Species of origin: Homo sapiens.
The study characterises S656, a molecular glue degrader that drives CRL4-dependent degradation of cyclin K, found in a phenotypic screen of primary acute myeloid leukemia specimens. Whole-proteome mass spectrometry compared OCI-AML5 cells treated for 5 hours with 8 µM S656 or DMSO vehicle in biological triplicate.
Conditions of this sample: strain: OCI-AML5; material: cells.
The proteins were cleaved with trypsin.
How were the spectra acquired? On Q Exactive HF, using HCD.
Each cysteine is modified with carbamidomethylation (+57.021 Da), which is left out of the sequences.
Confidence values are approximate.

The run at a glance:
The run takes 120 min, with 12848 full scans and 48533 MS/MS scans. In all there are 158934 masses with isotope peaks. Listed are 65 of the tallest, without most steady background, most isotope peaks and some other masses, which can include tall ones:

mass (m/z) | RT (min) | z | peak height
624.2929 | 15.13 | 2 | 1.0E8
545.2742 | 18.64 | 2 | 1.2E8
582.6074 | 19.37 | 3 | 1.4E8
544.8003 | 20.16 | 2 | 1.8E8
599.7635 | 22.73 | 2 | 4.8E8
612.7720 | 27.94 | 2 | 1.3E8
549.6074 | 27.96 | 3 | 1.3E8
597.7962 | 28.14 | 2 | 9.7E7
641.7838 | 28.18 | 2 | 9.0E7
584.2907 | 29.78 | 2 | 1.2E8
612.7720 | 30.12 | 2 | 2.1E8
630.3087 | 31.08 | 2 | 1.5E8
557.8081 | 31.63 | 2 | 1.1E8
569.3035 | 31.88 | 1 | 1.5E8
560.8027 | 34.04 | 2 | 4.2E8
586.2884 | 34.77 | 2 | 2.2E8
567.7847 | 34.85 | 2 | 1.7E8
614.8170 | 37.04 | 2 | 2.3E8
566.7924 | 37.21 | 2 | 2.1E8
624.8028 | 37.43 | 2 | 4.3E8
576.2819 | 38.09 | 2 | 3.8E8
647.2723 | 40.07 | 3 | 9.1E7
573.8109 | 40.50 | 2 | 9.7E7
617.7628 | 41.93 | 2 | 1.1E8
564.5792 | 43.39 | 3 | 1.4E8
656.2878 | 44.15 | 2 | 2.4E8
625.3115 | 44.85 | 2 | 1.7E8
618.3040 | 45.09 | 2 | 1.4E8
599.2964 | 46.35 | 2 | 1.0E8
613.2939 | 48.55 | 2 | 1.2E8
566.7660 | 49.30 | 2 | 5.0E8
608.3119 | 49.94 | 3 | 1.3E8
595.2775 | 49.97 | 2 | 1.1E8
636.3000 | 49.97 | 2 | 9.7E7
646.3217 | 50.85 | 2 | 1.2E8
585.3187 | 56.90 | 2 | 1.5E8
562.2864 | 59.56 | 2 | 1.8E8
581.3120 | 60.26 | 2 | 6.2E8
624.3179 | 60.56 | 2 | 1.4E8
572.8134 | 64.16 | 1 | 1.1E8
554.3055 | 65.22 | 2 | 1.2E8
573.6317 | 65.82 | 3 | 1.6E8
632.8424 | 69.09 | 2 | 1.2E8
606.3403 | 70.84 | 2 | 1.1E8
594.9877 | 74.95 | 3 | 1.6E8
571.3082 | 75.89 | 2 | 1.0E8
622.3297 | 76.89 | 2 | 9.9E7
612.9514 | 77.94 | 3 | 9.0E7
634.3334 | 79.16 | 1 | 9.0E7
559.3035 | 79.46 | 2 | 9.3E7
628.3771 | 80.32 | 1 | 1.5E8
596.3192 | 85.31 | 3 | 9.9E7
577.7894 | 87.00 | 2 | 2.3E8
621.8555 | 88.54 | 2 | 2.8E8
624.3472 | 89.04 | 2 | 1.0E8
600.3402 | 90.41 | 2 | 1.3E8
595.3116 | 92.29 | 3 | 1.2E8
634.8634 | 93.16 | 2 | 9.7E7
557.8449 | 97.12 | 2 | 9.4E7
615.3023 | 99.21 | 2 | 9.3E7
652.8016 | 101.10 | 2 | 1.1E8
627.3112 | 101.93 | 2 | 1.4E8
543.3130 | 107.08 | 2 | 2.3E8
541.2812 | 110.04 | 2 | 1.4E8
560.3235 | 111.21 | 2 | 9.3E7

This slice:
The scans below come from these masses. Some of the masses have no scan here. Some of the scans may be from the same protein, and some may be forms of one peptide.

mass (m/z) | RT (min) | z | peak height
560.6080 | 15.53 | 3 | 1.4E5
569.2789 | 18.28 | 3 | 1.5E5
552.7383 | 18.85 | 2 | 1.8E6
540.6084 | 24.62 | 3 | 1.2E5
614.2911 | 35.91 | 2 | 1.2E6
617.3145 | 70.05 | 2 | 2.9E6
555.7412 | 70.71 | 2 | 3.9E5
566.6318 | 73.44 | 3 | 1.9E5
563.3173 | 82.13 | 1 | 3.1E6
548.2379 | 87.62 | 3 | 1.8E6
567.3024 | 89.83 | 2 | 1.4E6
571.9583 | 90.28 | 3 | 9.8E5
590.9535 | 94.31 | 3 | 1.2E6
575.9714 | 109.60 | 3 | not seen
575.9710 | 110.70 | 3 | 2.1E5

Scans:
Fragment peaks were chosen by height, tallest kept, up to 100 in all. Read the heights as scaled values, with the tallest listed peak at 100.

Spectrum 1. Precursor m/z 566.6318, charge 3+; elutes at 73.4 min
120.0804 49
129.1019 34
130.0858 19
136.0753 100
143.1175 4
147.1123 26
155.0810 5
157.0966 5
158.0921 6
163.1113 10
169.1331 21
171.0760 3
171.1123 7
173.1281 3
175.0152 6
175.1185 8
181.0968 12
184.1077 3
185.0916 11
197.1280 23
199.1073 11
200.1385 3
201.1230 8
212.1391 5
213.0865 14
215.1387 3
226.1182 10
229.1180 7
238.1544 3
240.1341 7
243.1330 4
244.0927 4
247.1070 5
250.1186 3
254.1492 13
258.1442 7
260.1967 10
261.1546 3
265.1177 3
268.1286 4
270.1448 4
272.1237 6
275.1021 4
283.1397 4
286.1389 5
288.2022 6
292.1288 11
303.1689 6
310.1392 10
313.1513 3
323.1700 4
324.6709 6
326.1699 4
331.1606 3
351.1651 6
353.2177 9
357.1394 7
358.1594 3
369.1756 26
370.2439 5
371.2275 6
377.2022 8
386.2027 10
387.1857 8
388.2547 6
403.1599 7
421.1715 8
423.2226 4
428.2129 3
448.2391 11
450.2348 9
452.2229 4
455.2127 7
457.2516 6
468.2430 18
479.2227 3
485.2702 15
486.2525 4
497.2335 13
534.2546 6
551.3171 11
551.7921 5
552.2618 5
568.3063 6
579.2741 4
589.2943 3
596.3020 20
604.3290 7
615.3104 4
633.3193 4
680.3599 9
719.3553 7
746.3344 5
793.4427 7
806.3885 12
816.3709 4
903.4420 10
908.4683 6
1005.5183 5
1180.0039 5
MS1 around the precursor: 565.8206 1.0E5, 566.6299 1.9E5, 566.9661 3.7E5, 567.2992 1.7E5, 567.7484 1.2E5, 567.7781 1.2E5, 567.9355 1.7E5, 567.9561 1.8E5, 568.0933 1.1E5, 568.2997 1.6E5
First choice: VPVGDQPPDIEYQIK (confidence 99%)
Labelled peaks: 147.1123 is y1 +K | 260.1967 is y2 +I | 388.2547 is y3 +Q | 551.3171 is y4 +Y | 680.3599 is y5 +E | 793.4427 is y6 +I | 908.4683 is y7 +D | 1005.5183 is y8 +P | 551.7921 is y9^2 +P | 197.1280 is b2 +VP | 353.2177 is b4 +VG | 468.2430 is b5 +D | 596.3020 is b6 +Q | 129.1019 is y1-H2O | 130.0858 is y1-NH3 | 370.2439 is y3-H2O | 371.2275 is y3-NH3 | 450.2348 is b5-H2O | 579.2741 is b6-NH3 | 169.1331 is a2 | 568.3063 is a6 | 254.1492 is PVG internal | 272.1237 is VGD internal | 310.1392 is PPD internal | 323.1700 is QPP internal | 326.1699 is PDI internal | 358.1594 is DIE internal | 369.1756 is PVGD internal | 403.1599 is EYQ-H2O internal | 421.1715 is EYQ internal | 423.2226 is PPDI internal | 455.2127 is PDIE internal | 497.2335 is PVGDQ internal | 534.2546 is IEYQ internal | 552.2618 is PPDIE internal | 746.3344 is PDIEYQ internal | 136.0753 is Imm-Y

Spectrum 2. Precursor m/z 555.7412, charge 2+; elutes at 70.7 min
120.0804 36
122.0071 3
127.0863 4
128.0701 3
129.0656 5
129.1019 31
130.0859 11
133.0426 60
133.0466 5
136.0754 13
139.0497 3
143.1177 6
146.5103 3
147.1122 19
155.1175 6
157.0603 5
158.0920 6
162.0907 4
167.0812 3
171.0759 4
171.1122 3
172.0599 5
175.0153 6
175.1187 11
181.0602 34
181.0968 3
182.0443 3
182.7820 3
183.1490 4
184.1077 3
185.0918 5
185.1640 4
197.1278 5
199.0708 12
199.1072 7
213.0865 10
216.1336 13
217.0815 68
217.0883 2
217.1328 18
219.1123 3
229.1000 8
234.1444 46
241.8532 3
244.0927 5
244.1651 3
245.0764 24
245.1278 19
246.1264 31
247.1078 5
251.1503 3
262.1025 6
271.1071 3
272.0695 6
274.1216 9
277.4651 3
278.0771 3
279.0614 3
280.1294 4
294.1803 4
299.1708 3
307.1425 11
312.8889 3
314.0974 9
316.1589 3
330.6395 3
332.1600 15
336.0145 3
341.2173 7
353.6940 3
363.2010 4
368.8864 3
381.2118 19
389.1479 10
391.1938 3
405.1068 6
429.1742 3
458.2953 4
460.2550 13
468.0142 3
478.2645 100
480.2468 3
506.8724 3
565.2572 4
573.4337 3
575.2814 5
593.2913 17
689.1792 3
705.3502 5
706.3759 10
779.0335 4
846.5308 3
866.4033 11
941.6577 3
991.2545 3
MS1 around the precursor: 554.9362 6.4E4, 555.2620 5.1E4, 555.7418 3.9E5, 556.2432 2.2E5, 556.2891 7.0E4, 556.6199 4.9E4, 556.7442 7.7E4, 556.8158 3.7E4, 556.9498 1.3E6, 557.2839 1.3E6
First choice: DECIDPFSK (confidence 99%)
Labelled peaks: 147.1122 is y1 +K | 234.1444 is y2 +S | 381.2118 is y3 +F | 478.2645 is y4 +P | 593.2913 is y5 +D | 706.3759 is y6 +I | 353.6940 is y6^2 | 866.4033 is y7 +C | 245.0764 is b2 +DE | 405.1068 is b3 +C | 129.1019 is y1-H2O | 130.0859 is y1-NH3 | 216.1336 is y2-H2O | 363.2010 is y3-H2O | 460.2550 is y4-H2O | 575.2814 is y5-H2O | 217.0815 is a2 | 185.0918 is DP-CO internal | 213.0865 is DP internal | 217.1328 is PF-CO internal | 245.1278 is PF internal | 246.1264 is CI-CO internal | 274.1216 is CI internal | 332.1600 is PFS internal | 389.1479 is CID internal | 120.0804 is Imm-F | 133.0426 is Imm-C(cam)

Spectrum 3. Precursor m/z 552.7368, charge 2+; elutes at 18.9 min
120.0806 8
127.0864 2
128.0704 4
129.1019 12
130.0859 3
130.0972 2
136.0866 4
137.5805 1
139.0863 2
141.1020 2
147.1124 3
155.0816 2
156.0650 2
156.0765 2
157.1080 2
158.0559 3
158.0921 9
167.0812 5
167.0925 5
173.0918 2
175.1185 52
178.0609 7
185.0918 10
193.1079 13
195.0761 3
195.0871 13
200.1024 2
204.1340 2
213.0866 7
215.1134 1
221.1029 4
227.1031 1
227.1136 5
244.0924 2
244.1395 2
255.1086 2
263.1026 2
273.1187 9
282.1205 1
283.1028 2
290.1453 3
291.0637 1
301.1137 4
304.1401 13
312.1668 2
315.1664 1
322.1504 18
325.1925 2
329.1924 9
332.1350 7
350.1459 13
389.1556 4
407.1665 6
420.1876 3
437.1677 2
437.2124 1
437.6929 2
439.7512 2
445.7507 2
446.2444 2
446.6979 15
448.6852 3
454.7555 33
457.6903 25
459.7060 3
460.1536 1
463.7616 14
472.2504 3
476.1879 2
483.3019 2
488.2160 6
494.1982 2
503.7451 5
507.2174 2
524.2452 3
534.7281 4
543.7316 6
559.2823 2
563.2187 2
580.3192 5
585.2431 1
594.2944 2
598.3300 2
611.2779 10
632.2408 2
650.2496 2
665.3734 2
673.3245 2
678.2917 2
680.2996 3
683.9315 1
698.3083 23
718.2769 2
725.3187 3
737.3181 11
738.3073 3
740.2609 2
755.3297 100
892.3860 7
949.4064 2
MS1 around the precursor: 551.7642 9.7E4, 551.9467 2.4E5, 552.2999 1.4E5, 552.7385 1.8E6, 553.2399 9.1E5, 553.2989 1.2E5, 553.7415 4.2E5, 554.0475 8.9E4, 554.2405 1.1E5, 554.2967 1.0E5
First choice: (+26)-EGHGSSSFDR (confidence 90%)
Labelled peaks: 175.1185 is y1 +R | 290.1453 is y2 +D | 437.2124 is y3 +F | 524.2452 is y4 +S | 611.2779 is y5 +S | 698.3083 is y6 +S | 755.3297 is y7 +G | 892.3860 is y8 +H | 446.6979 is y8^2 | 949.4064 is y9 +G | 156.0650 is b1 +(+26)-E | 213.0866 is b2 +G | 350.1459 is b3 +H | 407.1665 is b4 +G | 494.1982 is b5 +S | 157.1080 is y1-H2O | 158.0921 is y1-NH3 | 273.1187 is y2-NH3 | 420.1876 is y3-NH3 | 507.2174 is y4-NH3 | 680.2996 is y6-H2O | 737.3181 is y7-H2O | 738.3073 is y7-NH3 | 437.6929 is y8-H2O^2 | 195.0761 is b2-H2O | 332.1350 is b3-H2O | 389.1556 is b4-H2O | 476.1879 is b5-H2O | 563.2187 is b6-H2O | 650.2496 is b7-H2O | 128.0704 is a1 | 185.0918 is a2 | 322.1504 is a3 | 543.7316 is precursor-H2O^2 | 167.0925 is GH-CO internal | 195.0871 is GH internal | 263.1026 is FD internal | 282.1205 is HGS internal | 437.1677 is SSFD internal | 120.0806 is Imm-F

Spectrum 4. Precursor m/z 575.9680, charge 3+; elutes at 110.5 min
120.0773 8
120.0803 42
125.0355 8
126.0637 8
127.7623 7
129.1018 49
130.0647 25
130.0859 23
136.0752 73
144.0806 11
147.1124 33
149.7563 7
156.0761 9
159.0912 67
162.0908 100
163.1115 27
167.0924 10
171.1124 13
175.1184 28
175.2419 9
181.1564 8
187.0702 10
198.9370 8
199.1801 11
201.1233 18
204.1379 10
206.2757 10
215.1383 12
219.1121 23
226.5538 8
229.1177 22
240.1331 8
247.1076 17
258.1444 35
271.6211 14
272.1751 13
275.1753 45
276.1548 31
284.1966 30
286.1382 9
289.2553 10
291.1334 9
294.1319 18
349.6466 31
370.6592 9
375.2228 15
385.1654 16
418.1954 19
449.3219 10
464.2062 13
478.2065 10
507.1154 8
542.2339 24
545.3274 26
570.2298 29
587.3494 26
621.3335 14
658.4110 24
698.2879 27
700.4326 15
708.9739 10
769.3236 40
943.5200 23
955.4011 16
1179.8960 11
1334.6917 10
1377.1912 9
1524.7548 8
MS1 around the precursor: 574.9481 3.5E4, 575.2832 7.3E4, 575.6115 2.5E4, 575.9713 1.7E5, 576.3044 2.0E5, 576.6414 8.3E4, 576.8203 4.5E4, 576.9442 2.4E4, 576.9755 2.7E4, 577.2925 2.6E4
First choice: (+26)-YGEGHQAWIIGIVEK (confidence 85%); else anything else (confidence 15%)
Labelled peaks: 147.1124 is y1 +K | 276.1548 is y2 +E | 375.2228 is y3 +V | 545.3274 is y5 +GI | 658.4110 is y6 +I | 247.1076 is b2 +(+26)-YG | 570.2298 is b5 +EGH | 698.2879 is b6 +Q | 349.6466 is b6^2 | 769.3236 is b7 +A | 385.1654 is b7^2 | 955.4011 is b8 +W | 478.2065 is b8^2 | 129.1018 is y1-H2O | 130.0859 is y1-NH3 | 258.1444 is y2-H2O | 162.0908 is a1 | 219.1121 is a2 | 542.2339 is a5 | 171.1124 is IG internal | 187.0702 is GE internal | 201.1233 is VE-CO internal | 229.1177 is VE internal | 284.1966 is IIG internal | 136.0752 is Imm-Y | 159.0912 is Imm-W

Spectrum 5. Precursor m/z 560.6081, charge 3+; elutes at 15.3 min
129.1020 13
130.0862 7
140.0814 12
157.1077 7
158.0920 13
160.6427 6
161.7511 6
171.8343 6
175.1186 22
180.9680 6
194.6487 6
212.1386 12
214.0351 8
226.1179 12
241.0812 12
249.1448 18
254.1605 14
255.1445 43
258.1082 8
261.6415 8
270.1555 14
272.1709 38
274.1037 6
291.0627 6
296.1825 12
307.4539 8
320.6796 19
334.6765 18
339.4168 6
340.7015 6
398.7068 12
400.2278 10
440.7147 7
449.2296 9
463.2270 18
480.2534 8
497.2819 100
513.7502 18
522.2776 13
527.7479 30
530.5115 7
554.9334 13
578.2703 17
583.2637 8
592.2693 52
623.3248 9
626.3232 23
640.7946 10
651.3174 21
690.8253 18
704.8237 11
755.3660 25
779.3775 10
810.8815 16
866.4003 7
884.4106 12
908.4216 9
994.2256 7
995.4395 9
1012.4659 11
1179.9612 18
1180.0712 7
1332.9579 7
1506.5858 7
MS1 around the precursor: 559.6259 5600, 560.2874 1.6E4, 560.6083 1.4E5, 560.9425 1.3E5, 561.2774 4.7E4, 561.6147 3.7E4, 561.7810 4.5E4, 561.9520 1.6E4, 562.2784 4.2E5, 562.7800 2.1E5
First choice: RRPEEQEEEPQPR (confidence 99%)
Labelled peaks: 175.1186 is y1 +R | 272.1709 is y2 +P | 400.2278 is y3 +Q | 497.2819 is y4 +P | 249.1448 is y4^2 | 626.3232 is y5 +E | 755.3660 is y6 +E | 884.4106 is y7 +E | 1012.4659 is y8 +Q | 157.1077 is b2^2 +RR | 270.1555 is b4^2 +PE | 334.6765 is b5^2 +E | 398.7068 is b6^2 +Q | 463.2270 is b7^2 +E | 527.7479 is b8^2 +E | 592.2693 is b9^2 +E | 640.7946 is b10^2 +P | 704.8237 is b11^2 +Q | 158.0920 is y1-NH3 | 254.1605 is y2-H2O | 255.1445 is y2-NH3 | 480.2534 is y4-NH3 | 866.4003 is y7-H2O | 995.4395 is y8-NH3 | 296.1825 is b2-NH3 | 522.2776 is b4-NH3 | 261.6415 is b4-NH3^2 | 651.3174 is b5-NH3 | 779.3775 is b6-NH3 | 908.4216 is b7-NH3 | 583.2637 is b9-H2O^2 | 554.9334 is precursor-NH3^3 | 226.1179 is PQ internal | 258.1082 is EQ internal

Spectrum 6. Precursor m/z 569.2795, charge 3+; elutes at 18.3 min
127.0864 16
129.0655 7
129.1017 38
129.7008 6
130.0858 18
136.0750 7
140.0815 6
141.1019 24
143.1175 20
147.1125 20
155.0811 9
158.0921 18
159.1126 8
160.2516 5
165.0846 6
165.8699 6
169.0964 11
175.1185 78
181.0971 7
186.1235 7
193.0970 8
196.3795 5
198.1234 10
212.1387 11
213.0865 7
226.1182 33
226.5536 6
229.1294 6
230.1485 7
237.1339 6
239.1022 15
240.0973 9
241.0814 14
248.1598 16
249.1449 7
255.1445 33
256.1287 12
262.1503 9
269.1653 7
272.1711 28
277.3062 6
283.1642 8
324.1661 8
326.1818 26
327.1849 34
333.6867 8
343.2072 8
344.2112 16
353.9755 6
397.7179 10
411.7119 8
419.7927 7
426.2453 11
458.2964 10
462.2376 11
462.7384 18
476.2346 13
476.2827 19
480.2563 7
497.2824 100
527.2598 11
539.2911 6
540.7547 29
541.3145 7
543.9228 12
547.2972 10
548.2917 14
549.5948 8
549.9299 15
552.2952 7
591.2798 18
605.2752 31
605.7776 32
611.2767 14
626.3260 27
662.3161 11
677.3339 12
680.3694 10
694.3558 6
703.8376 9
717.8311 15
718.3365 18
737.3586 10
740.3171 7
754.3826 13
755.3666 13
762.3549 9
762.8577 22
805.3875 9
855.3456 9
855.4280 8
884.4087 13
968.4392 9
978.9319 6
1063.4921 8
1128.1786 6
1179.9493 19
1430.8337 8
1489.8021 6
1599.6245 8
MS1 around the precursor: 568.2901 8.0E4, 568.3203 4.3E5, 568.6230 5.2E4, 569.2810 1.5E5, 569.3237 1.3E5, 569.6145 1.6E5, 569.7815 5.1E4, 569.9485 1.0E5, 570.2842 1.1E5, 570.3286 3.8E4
Against scan 5, the neutral mass is about 26.01 Da heavier. Shared peaks include scan 5's y1, y2, y4, y4^2, y5, y6 and y7. Moved by the same mass, divided by the ion's charge: that scan's b4^2 to 283.1642, b6^2 to 411.7119, b7^2 to 476.2346, b8^2 to 540.7547, b9^2 to 605.2752.
First choice: (+26)-RRPEEQEEEPQPR (confidence 90%)
Labelled peaks: 175.1185 is y1 +R | 272.1711 is y2 +P | 497.2824 is y4 +PQ | 249.1449 is y4^2 | 626.3260 is y5 +E | 755.3666 is y6 +E | 884.4087 is y7 +E | 762.3549 is y12^2 | 283.1642 is b4^2 | 694.3558 is b5 +E | 411.7119 is b6^2 +Q | 476.2346 is b7^2 +E | 540.7547 is b8^2 +E | 605.2752 is b9^2 +E | 717.8311 is b11^2 +PQ | 158.0921 is y1-NH3 | 255.1445 is y2-NH3 | 480.2563 is y4-NH3 | 737.3586 is y6-H2O | 548.2917 is b4-NH3 | 677.3339 is b5-NH3 | 805.3875 is b6-NH3 | 605.7776 is b9^2+i | 718.3365 is b11^2+i

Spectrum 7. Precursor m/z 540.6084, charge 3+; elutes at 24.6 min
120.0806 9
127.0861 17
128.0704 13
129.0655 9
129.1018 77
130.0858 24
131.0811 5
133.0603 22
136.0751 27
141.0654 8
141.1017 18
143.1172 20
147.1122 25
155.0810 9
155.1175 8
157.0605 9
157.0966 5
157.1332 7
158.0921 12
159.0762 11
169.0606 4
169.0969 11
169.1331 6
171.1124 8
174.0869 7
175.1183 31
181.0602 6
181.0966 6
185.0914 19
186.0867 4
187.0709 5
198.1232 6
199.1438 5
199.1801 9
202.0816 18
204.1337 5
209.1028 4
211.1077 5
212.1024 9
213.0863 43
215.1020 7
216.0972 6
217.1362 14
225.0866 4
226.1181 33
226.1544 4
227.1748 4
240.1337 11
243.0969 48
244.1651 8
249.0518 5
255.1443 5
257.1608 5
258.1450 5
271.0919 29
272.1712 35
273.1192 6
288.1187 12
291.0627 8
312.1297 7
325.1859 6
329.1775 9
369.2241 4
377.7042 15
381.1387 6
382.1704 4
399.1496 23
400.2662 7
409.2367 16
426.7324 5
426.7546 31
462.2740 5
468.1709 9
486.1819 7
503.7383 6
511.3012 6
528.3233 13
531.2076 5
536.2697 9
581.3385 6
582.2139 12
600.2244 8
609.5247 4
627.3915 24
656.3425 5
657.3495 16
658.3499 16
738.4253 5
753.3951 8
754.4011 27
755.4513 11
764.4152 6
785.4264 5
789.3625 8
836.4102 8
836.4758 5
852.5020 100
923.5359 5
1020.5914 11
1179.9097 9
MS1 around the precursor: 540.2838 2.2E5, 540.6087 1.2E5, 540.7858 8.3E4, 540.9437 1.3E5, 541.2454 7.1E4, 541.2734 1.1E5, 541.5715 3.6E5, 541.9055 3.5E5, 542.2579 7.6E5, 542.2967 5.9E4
First choice: (+26)-DEQSNPAPQVQKPR (confidence 85%); else anything else (confidence 15%)
Labelled peaks: 175.1183 is y1 +R | 272.1712 is y2 +P | 400.2662 is y3 +K | 528.3233 is y4 +Q | 627.3915 is y5 +V | 755.4513 is y6 +Q | 852.5020 is y7 +P | 426.7546 is y7^2 | 923.5359 is y8 +A | 462.2740 is y8^2 | 1020.5914 is y9 +P | 271.0919 is b2 +(+26)-DE | 399.1496 is b3 +Q | 486.1819 is b4 +S | 600.2244 is b5 +N | 158.0921 is y1-NH3 | 255.1443 is y2-NH3 | 511.3012 is y4-NH3 | 738.4253 is y6-NH3 | 381.1387 is b3-H2O | 468.1709 is b4-H2O | 582.2139 is b5-H2O | 243.0969 is a2 | 325.1859 is PQV internal | 581.3385 is PQVQK internal

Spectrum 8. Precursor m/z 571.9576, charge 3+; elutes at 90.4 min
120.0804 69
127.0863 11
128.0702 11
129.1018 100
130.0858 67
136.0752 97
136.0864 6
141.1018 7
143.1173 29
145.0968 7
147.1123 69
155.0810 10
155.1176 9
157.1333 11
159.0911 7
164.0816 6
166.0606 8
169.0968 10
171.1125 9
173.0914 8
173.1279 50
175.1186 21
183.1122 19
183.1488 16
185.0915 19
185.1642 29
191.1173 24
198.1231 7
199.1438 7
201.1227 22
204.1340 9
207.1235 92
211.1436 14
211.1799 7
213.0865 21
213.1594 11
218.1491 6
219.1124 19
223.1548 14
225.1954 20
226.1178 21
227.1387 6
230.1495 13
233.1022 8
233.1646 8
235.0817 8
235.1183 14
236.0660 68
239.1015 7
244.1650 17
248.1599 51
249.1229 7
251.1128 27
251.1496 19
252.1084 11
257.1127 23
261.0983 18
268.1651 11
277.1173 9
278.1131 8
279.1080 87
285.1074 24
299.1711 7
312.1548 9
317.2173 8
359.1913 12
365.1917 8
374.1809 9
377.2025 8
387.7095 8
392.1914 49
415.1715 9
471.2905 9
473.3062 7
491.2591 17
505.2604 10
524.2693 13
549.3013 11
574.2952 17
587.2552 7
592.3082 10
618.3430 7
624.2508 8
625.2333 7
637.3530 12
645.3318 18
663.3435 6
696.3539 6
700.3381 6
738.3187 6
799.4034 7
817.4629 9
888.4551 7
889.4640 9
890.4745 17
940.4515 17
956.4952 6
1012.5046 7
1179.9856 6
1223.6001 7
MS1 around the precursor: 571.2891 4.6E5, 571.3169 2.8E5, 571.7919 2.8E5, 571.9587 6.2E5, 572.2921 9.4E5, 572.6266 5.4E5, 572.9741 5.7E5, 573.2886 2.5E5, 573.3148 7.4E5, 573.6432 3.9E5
First choice: (+26)-DHLVTAYNHLFETK (confidence 85%); else anything else (confidence 15%)
Labelled peaks: 147.1123 is y1 +K | 248.1599 is y2 +T | 377.2025 is y3 +E | 524.2693 is y4 +F | 637.3530 is y5 +L | 387.7095 is y6^2 +H | 888.4551 is y7 +N | 1223.6001 is y10 +TAY | 279.1080 is b2 +(+26)-DH | 392.1914 is b3 +L | 491.2591 is b4 +V | 592.3082 is b5 +T | 663.3435 is b6 +A | 940.4515 is b8 +YN | 129.1018 is y1-H2O | 130.0858 is y1-NH3 | 230.1495 is y2-H2O | 359.1913 is y3-H2O | 261.0983 is b2-H2O | 374.1809 is b3-H2O | 574.2952 is b5-H2O | 645.3318 is b6-H2O | 251.1128 is a2 | 365.1917 is NHL internal | 415.1715 is YNH internal | 120.0804 is Imm-F | 136.0752 is Imm-Y

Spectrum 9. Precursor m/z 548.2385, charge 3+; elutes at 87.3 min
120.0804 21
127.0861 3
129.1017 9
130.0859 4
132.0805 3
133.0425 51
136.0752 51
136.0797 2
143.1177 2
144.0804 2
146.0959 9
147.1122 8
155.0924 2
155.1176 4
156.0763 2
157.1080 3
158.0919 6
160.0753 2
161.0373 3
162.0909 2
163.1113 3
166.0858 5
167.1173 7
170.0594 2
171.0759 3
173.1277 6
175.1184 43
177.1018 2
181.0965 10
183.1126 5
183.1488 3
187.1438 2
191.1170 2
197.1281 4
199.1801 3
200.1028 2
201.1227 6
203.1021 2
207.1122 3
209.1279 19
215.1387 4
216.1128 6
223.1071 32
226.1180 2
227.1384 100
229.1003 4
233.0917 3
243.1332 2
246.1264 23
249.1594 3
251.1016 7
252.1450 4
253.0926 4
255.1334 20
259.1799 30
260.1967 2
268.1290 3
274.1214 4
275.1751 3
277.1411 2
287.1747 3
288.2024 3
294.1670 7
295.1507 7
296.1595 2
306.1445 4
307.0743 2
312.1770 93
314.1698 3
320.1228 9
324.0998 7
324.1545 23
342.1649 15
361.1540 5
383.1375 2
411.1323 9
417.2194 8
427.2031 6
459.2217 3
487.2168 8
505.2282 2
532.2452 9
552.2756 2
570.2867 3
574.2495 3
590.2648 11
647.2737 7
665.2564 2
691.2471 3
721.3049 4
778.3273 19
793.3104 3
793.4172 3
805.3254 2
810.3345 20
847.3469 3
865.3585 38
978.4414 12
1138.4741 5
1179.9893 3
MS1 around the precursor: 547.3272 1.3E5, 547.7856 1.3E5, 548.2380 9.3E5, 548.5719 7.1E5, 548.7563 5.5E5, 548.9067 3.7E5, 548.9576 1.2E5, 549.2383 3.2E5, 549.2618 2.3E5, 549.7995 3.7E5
First choice: (ac)-ETSSMLSSLNDECK (confidence 40%); else anything else (confidence 60%)
Labelled peaks: 147.1122 is y1 +K | 665.2564 is y5 | 778.3273 is b7 | 865.3585 is b8 +S | 978.4414 is b9 +L | 129.1017 is y1-H2O | 130.0859 is y1-NH3 | 847.3469 is b8-H2O | 133.0425 is Imm-C(cam)

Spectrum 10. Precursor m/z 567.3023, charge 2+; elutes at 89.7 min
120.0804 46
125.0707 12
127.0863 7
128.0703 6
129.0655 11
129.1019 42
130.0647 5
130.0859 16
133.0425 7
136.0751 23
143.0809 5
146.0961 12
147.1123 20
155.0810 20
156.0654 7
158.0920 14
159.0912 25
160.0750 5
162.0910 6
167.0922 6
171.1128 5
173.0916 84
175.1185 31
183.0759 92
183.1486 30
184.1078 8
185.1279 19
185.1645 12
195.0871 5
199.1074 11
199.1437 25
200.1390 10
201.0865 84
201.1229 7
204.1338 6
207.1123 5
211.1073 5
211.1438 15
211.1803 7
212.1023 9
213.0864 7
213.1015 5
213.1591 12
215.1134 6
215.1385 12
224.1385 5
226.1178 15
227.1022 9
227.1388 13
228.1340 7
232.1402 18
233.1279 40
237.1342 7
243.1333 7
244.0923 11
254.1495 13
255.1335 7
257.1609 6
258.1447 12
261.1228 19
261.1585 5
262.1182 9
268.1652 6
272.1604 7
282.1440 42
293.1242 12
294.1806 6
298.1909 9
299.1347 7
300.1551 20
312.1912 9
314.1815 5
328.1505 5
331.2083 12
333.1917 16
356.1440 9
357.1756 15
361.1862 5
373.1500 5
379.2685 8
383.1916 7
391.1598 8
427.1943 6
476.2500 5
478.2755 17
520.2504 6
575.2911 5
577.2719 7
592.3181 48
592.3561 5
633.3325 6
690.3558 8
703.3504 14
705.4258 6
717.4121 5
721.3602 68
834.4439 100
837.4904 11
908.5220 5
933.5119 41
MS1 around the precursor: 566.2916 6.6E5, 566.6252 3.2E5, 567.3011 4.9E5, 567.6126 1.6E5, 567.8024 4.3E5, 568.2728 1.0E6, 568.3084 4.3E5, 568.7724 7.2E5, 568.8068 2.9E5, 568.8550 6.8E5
First choice: (+26)-SSVLENFVGR (confidence 85%); else anything else (confidence 15%)
Labelled peaks: 175.1185 is y1 +R | 232.1402 is y2 +G | 331.2083 is y3 +V | 478.2755 is y4 +F | 592.3181 is y5 +N | 721.3602 is y6 +E | 361.1862 is y6^2 | 834.4439 is y7 +L | 933.5119 is y8 +V | 201.0865 is b2 +(+26)-SS | 300.1551 is b3 +V | 158.0920 is y1-NH3 | 215.1134 is y2-NH3 | 314.1815 is y3-NH3 | 575.2911 is y5-NH3 | 703.3504 is y6-H2O | 183.0759 is b2-H2O | 282.1440 is b3-H2O | 173.0916 is a2 | 272.1604 is a3 | 185.1645 is VL-CO internal | 213.1591 is VL internal | 215.1385 is LE-CO internal | 243.1333 is LE internal | 244.0923 is EN internal | 262.1182 is NF internal | 357.1756 is LEN internal | 373.1500 is ENF-H2O internal | 391.1598 is ENF internal | 120.0804 is Imm-F

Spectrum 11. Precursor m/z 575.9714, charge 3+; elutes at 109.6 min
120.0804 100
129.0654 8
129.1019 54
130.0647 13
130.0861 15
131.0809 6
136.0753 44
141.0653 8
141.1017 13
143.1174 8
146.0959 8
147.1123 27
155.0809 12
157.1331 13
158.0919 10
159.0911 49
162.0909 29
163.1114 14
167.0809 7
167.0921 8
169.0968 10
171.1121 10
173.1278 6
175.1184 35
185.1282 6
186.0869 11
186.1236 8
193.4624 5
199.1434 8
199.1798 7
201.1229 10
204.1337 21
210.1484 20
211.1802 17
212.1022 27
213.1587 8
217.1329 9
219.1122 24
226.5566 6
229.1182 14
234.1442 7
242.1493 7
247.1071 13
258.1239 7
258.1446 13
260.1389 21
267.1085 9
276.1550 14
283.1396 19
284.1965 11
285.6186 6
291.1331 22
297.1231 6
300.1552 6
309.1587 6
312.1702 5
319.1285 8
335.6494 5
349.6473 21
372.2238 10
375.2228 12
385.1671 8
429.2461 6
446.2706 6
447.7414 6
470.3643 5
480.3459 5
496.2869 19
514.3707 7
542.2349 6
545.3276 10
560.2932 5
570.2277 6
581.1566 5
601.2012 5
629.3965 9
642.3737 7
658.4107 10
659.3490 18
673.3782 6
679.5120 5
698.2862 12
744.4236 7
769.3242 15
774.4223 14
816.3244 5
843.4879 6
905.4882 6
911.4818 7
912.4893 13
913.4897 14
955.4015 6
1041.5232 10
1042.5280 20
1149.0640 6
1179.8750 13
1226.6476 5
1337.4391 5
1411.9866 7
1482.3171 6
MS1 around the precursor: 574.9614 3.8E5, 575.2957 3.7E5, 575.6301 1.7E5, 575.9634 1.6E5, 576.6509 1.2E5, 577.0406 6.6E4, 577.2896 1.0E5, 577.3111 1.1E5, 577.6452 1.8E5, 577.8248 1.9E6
The same precursor as scan 4. Recurring here: scan 4's b7, b7^2, b8, y1, y2, y3, y5 and y6.
First choice: (+26)-YGEGHQAWIIGIVEK (confidence 85%); else anything else (confidence 15%)
Labelled peaks: 147.1123 is y1 +K | 276.1550 is y2 +E | 375.2228 is y3 +V | 545.3276 is y5 +GI | 658.4107 is y6 +I | 247.1071 is b2 +(+26)-YG | 570.2277 is b5 +EGH | 285.6186 is b5^2 | 698.2862 is b6 +Q | 349.6473 is b6^2 | 769.3242 is b7 +A | 385.1671 is b7^2 | 955.4015 is b8 +W | 129.1019 is y1-H2O | 130.0861 is y1-NH3 | 258.1446 is y2-H2O | 162.0909 is a1 | 219.1122 is a2 | 542.2349 is a5 | 284.1965 is IIG internal | 136.0753 is Imm-Y | 159.0911 is Imm-W

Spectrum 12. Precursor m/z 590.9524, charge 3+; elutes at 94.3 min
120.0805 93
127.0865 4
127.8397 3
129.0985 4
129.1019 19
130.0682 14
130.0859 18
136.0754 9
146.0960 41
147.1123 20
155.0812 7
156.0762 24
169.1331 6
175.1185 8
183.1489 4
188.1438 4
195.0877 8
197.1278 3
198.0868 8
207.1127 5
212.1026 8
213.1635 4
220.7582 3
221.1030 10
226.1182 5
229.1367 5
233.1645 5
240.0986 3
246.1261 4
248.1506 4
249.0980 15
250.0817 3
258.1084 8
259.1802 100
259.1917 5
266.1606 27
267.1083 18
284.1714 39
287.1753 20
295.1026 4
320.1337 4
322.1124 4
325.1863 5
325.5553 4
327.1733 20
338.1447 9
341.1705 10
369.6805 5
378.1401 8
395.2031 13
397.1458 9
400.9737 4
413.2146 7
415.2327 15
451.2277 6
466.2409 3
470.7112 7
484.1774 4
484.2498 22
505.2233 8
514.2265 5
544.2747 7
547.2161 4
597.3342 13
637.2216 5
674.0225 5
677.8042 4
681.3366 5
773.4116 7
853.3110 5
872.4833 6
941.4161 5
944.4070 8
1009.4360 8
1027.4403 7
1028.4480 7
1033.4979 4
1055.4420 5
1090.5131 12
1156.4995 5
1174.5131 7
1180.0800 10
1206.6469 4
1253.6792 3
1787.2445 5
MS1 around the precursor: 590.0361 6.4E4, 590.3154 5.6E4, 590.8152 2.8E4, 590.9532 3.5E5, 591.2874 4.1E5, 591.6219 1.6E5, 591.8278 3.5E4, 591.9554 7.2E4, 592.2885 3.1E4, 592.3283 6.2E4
First choice: (+26)-FLQEHGSDSFLAEHK (confidence 85%); else anything else (confidence 15%)
Labelled peaks: 147.1123 is y1 +K | 284.1714 is y2 +H | 413.2146 is y3 +E | 207.1127 is y3^2 | 484.2498 is y4 +A | 597.3342 is y5 +L | 1033.4979 is y9 | 1090.5131 is y10 +G | 287.1753 is b2 +(+26)-FL | 415.2327 is b3 +Q | 544.2747 is b4 +E | 681.3366 is b5 +H | 341.1705 is b5^2 | 369.6805 is b6^2 +G | 470.7112 is b8^2 +SD | 1027.4403 is b9 +S | 514.2265 is b9^2 | 1174.5131 is b10 +F | 129.1019 is y1-H2O | 130.0859 is y1-NH3 | 266.1606 is y2-H2O | 395.2031 is y3-H2O | 466.2409 is y4-H2O | 1009.4360 is b9-H2O | 505.2233 is b9-H2O^2 | 1156.4995 is b10-H2O | 146.0960 is a1 | 259.1802 is a2 | 195.0877 is HG internal | 240.0986 is QE-H2O internal | 249.0980 is EH-H2O internal | 258.1084 is QE internal | 267.1083 is EH internal | 320.1337 is AEH-H2O internal | 338.1447 is AEH internal | 397.1458 is HGSD internal | 451.2277 is LAEH internal | 120.0805 is Imm-F | 1028.4480 is b9+i

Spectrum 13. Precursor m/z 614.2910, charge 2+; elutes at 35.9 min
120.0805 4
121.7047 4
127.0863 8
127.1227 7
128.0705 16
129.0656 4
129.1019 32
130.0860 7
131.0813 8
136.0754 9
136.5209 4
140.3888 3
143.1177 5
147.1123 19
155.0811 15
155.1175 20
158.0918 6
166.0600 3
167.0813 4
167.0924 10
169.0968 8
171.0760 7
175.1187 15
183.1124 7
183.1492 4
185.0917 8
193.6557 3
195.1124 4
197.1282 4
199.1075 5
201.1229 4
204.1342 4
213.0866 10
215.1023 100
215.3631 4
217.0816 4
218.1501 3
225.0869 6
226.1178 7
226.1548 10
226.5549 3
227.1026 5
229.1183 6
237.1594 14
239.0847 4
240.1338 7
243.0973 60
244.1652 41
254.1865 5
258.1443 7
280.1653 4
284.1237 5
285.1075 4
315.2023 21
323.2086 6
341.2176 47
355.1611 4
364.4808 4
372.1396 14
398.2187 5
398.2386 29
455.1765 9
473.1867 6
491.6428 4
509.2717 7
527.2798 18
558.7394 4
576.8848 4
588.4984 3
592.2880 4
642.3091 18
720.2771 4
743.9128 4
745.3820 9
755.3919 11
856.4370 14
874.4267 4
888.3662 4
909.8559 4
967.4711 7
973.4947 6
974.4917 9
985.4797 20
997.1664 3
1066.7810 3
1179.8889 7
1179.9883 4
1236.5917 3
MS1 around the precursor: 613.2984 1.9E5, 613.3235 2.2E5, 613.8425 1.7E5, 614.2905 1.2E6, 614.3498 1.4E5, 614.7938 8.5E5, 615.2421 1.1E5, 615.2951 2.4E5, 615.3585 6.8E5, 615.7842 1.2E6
First choice: (+26)-SEETLDEGPPK (confidence 85%); else anything else (confidence 15%)
Labelled peaks: 147.1123 is y1 +K | 244.1652 is y2 +P | 341.2176 is y3 +P | 398.2386 is y4 +G | 527.2798 is y5 +E | 642.3091 is y6 +D | 755.3919 is y7 +L | 856.4370 is y8 +T | 985.4797 is y9 +E | 243.0973 is b2 +(+26)-SE | 372.1396 is b3 +E | 473.1867 is b4 +T | 129.1019 is y1-H2O | 130.0860 is y1-NH3 | 226.1548 is y2-H2O | 323.2086 is y3-H2O | 509.2717 is y5-H2O | 967.4711 is y9-H2O | 225.0869 is b2-H2O | 455.1765 is b4-H2O | 215.1023 is a2 | 127.0863 is GP-CO internal | 155.0811 is GP internal | 195.1124 is PP internal | 201.1229 is LD-CO internal | 229.1183 is LD internal | 284.1237 is EGP internal

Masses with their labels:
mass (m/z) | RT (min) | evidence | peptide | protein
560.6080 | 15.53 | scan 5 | RRPEEQEEEPQPR | CTDP1
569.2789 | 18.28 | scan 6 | (+26)-RRPEEQEEEPQPR | CTDP1
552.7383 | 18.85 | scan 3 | (+26)-EGHGSSSFDR | PRPF38B
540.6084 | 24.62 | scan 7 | (+26)-DEQSNPAPQVQKPR | PIK3CD
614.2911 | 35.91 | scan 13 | (+26)-SEETLDEGPPK | FKBP3
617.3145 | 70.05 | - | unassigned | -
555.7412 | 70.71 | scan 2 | DECIDPFSK | CTDP1
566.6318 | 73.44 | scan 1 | VPVGDQPPDIEYQIK | DNM2
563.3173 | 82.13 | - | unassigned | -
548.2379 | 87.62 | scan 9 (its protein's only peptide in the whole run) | (ac)-ETSSMLSSLNDECK (only a guess) | FAM83B, if the peptide is right (rests on one peptide)
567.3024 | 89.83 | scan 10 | (+26)-SSVLENFVGR | DNM2 (or a close relative)
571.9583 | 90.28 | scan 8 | (+26)-DHLVTAYNHLFETK | FKBP3
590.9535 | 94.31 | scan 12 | (+26)-FLQEHGSDSFLAEHK | FKBP3
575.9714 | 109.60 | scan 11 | (+26)-YGEGHQAWIIGIVEK | SEPHS1
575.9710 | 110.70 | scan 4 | (+26)-YGEGHQAWIIGIVEK | SEPHS1

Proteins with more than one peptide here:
- Scans 1 and 10: 2 peptides of Dynamin-2 (DNM2, P50570). These scans cover residues 45-54 and 143-157 of its 870 residues. 1 of the peptides could also come from a close relative.
- Scans 2, 5 and 6: 2 peptides of RNA polymerase II subunit A C-terminal domain phosphatase (CTDP1, Q9Y5B0). These scans cover residues 275-283 and 877-889 of its 961 residues.
- Scans 8, 12 and 13: 3 peptides of Peptidyl-prolyl cis-trans isomerase FKBP3 (FKBP3, Q00688). These scans cover residues 28-42, 57-70 and 100-110 of its 224 residues.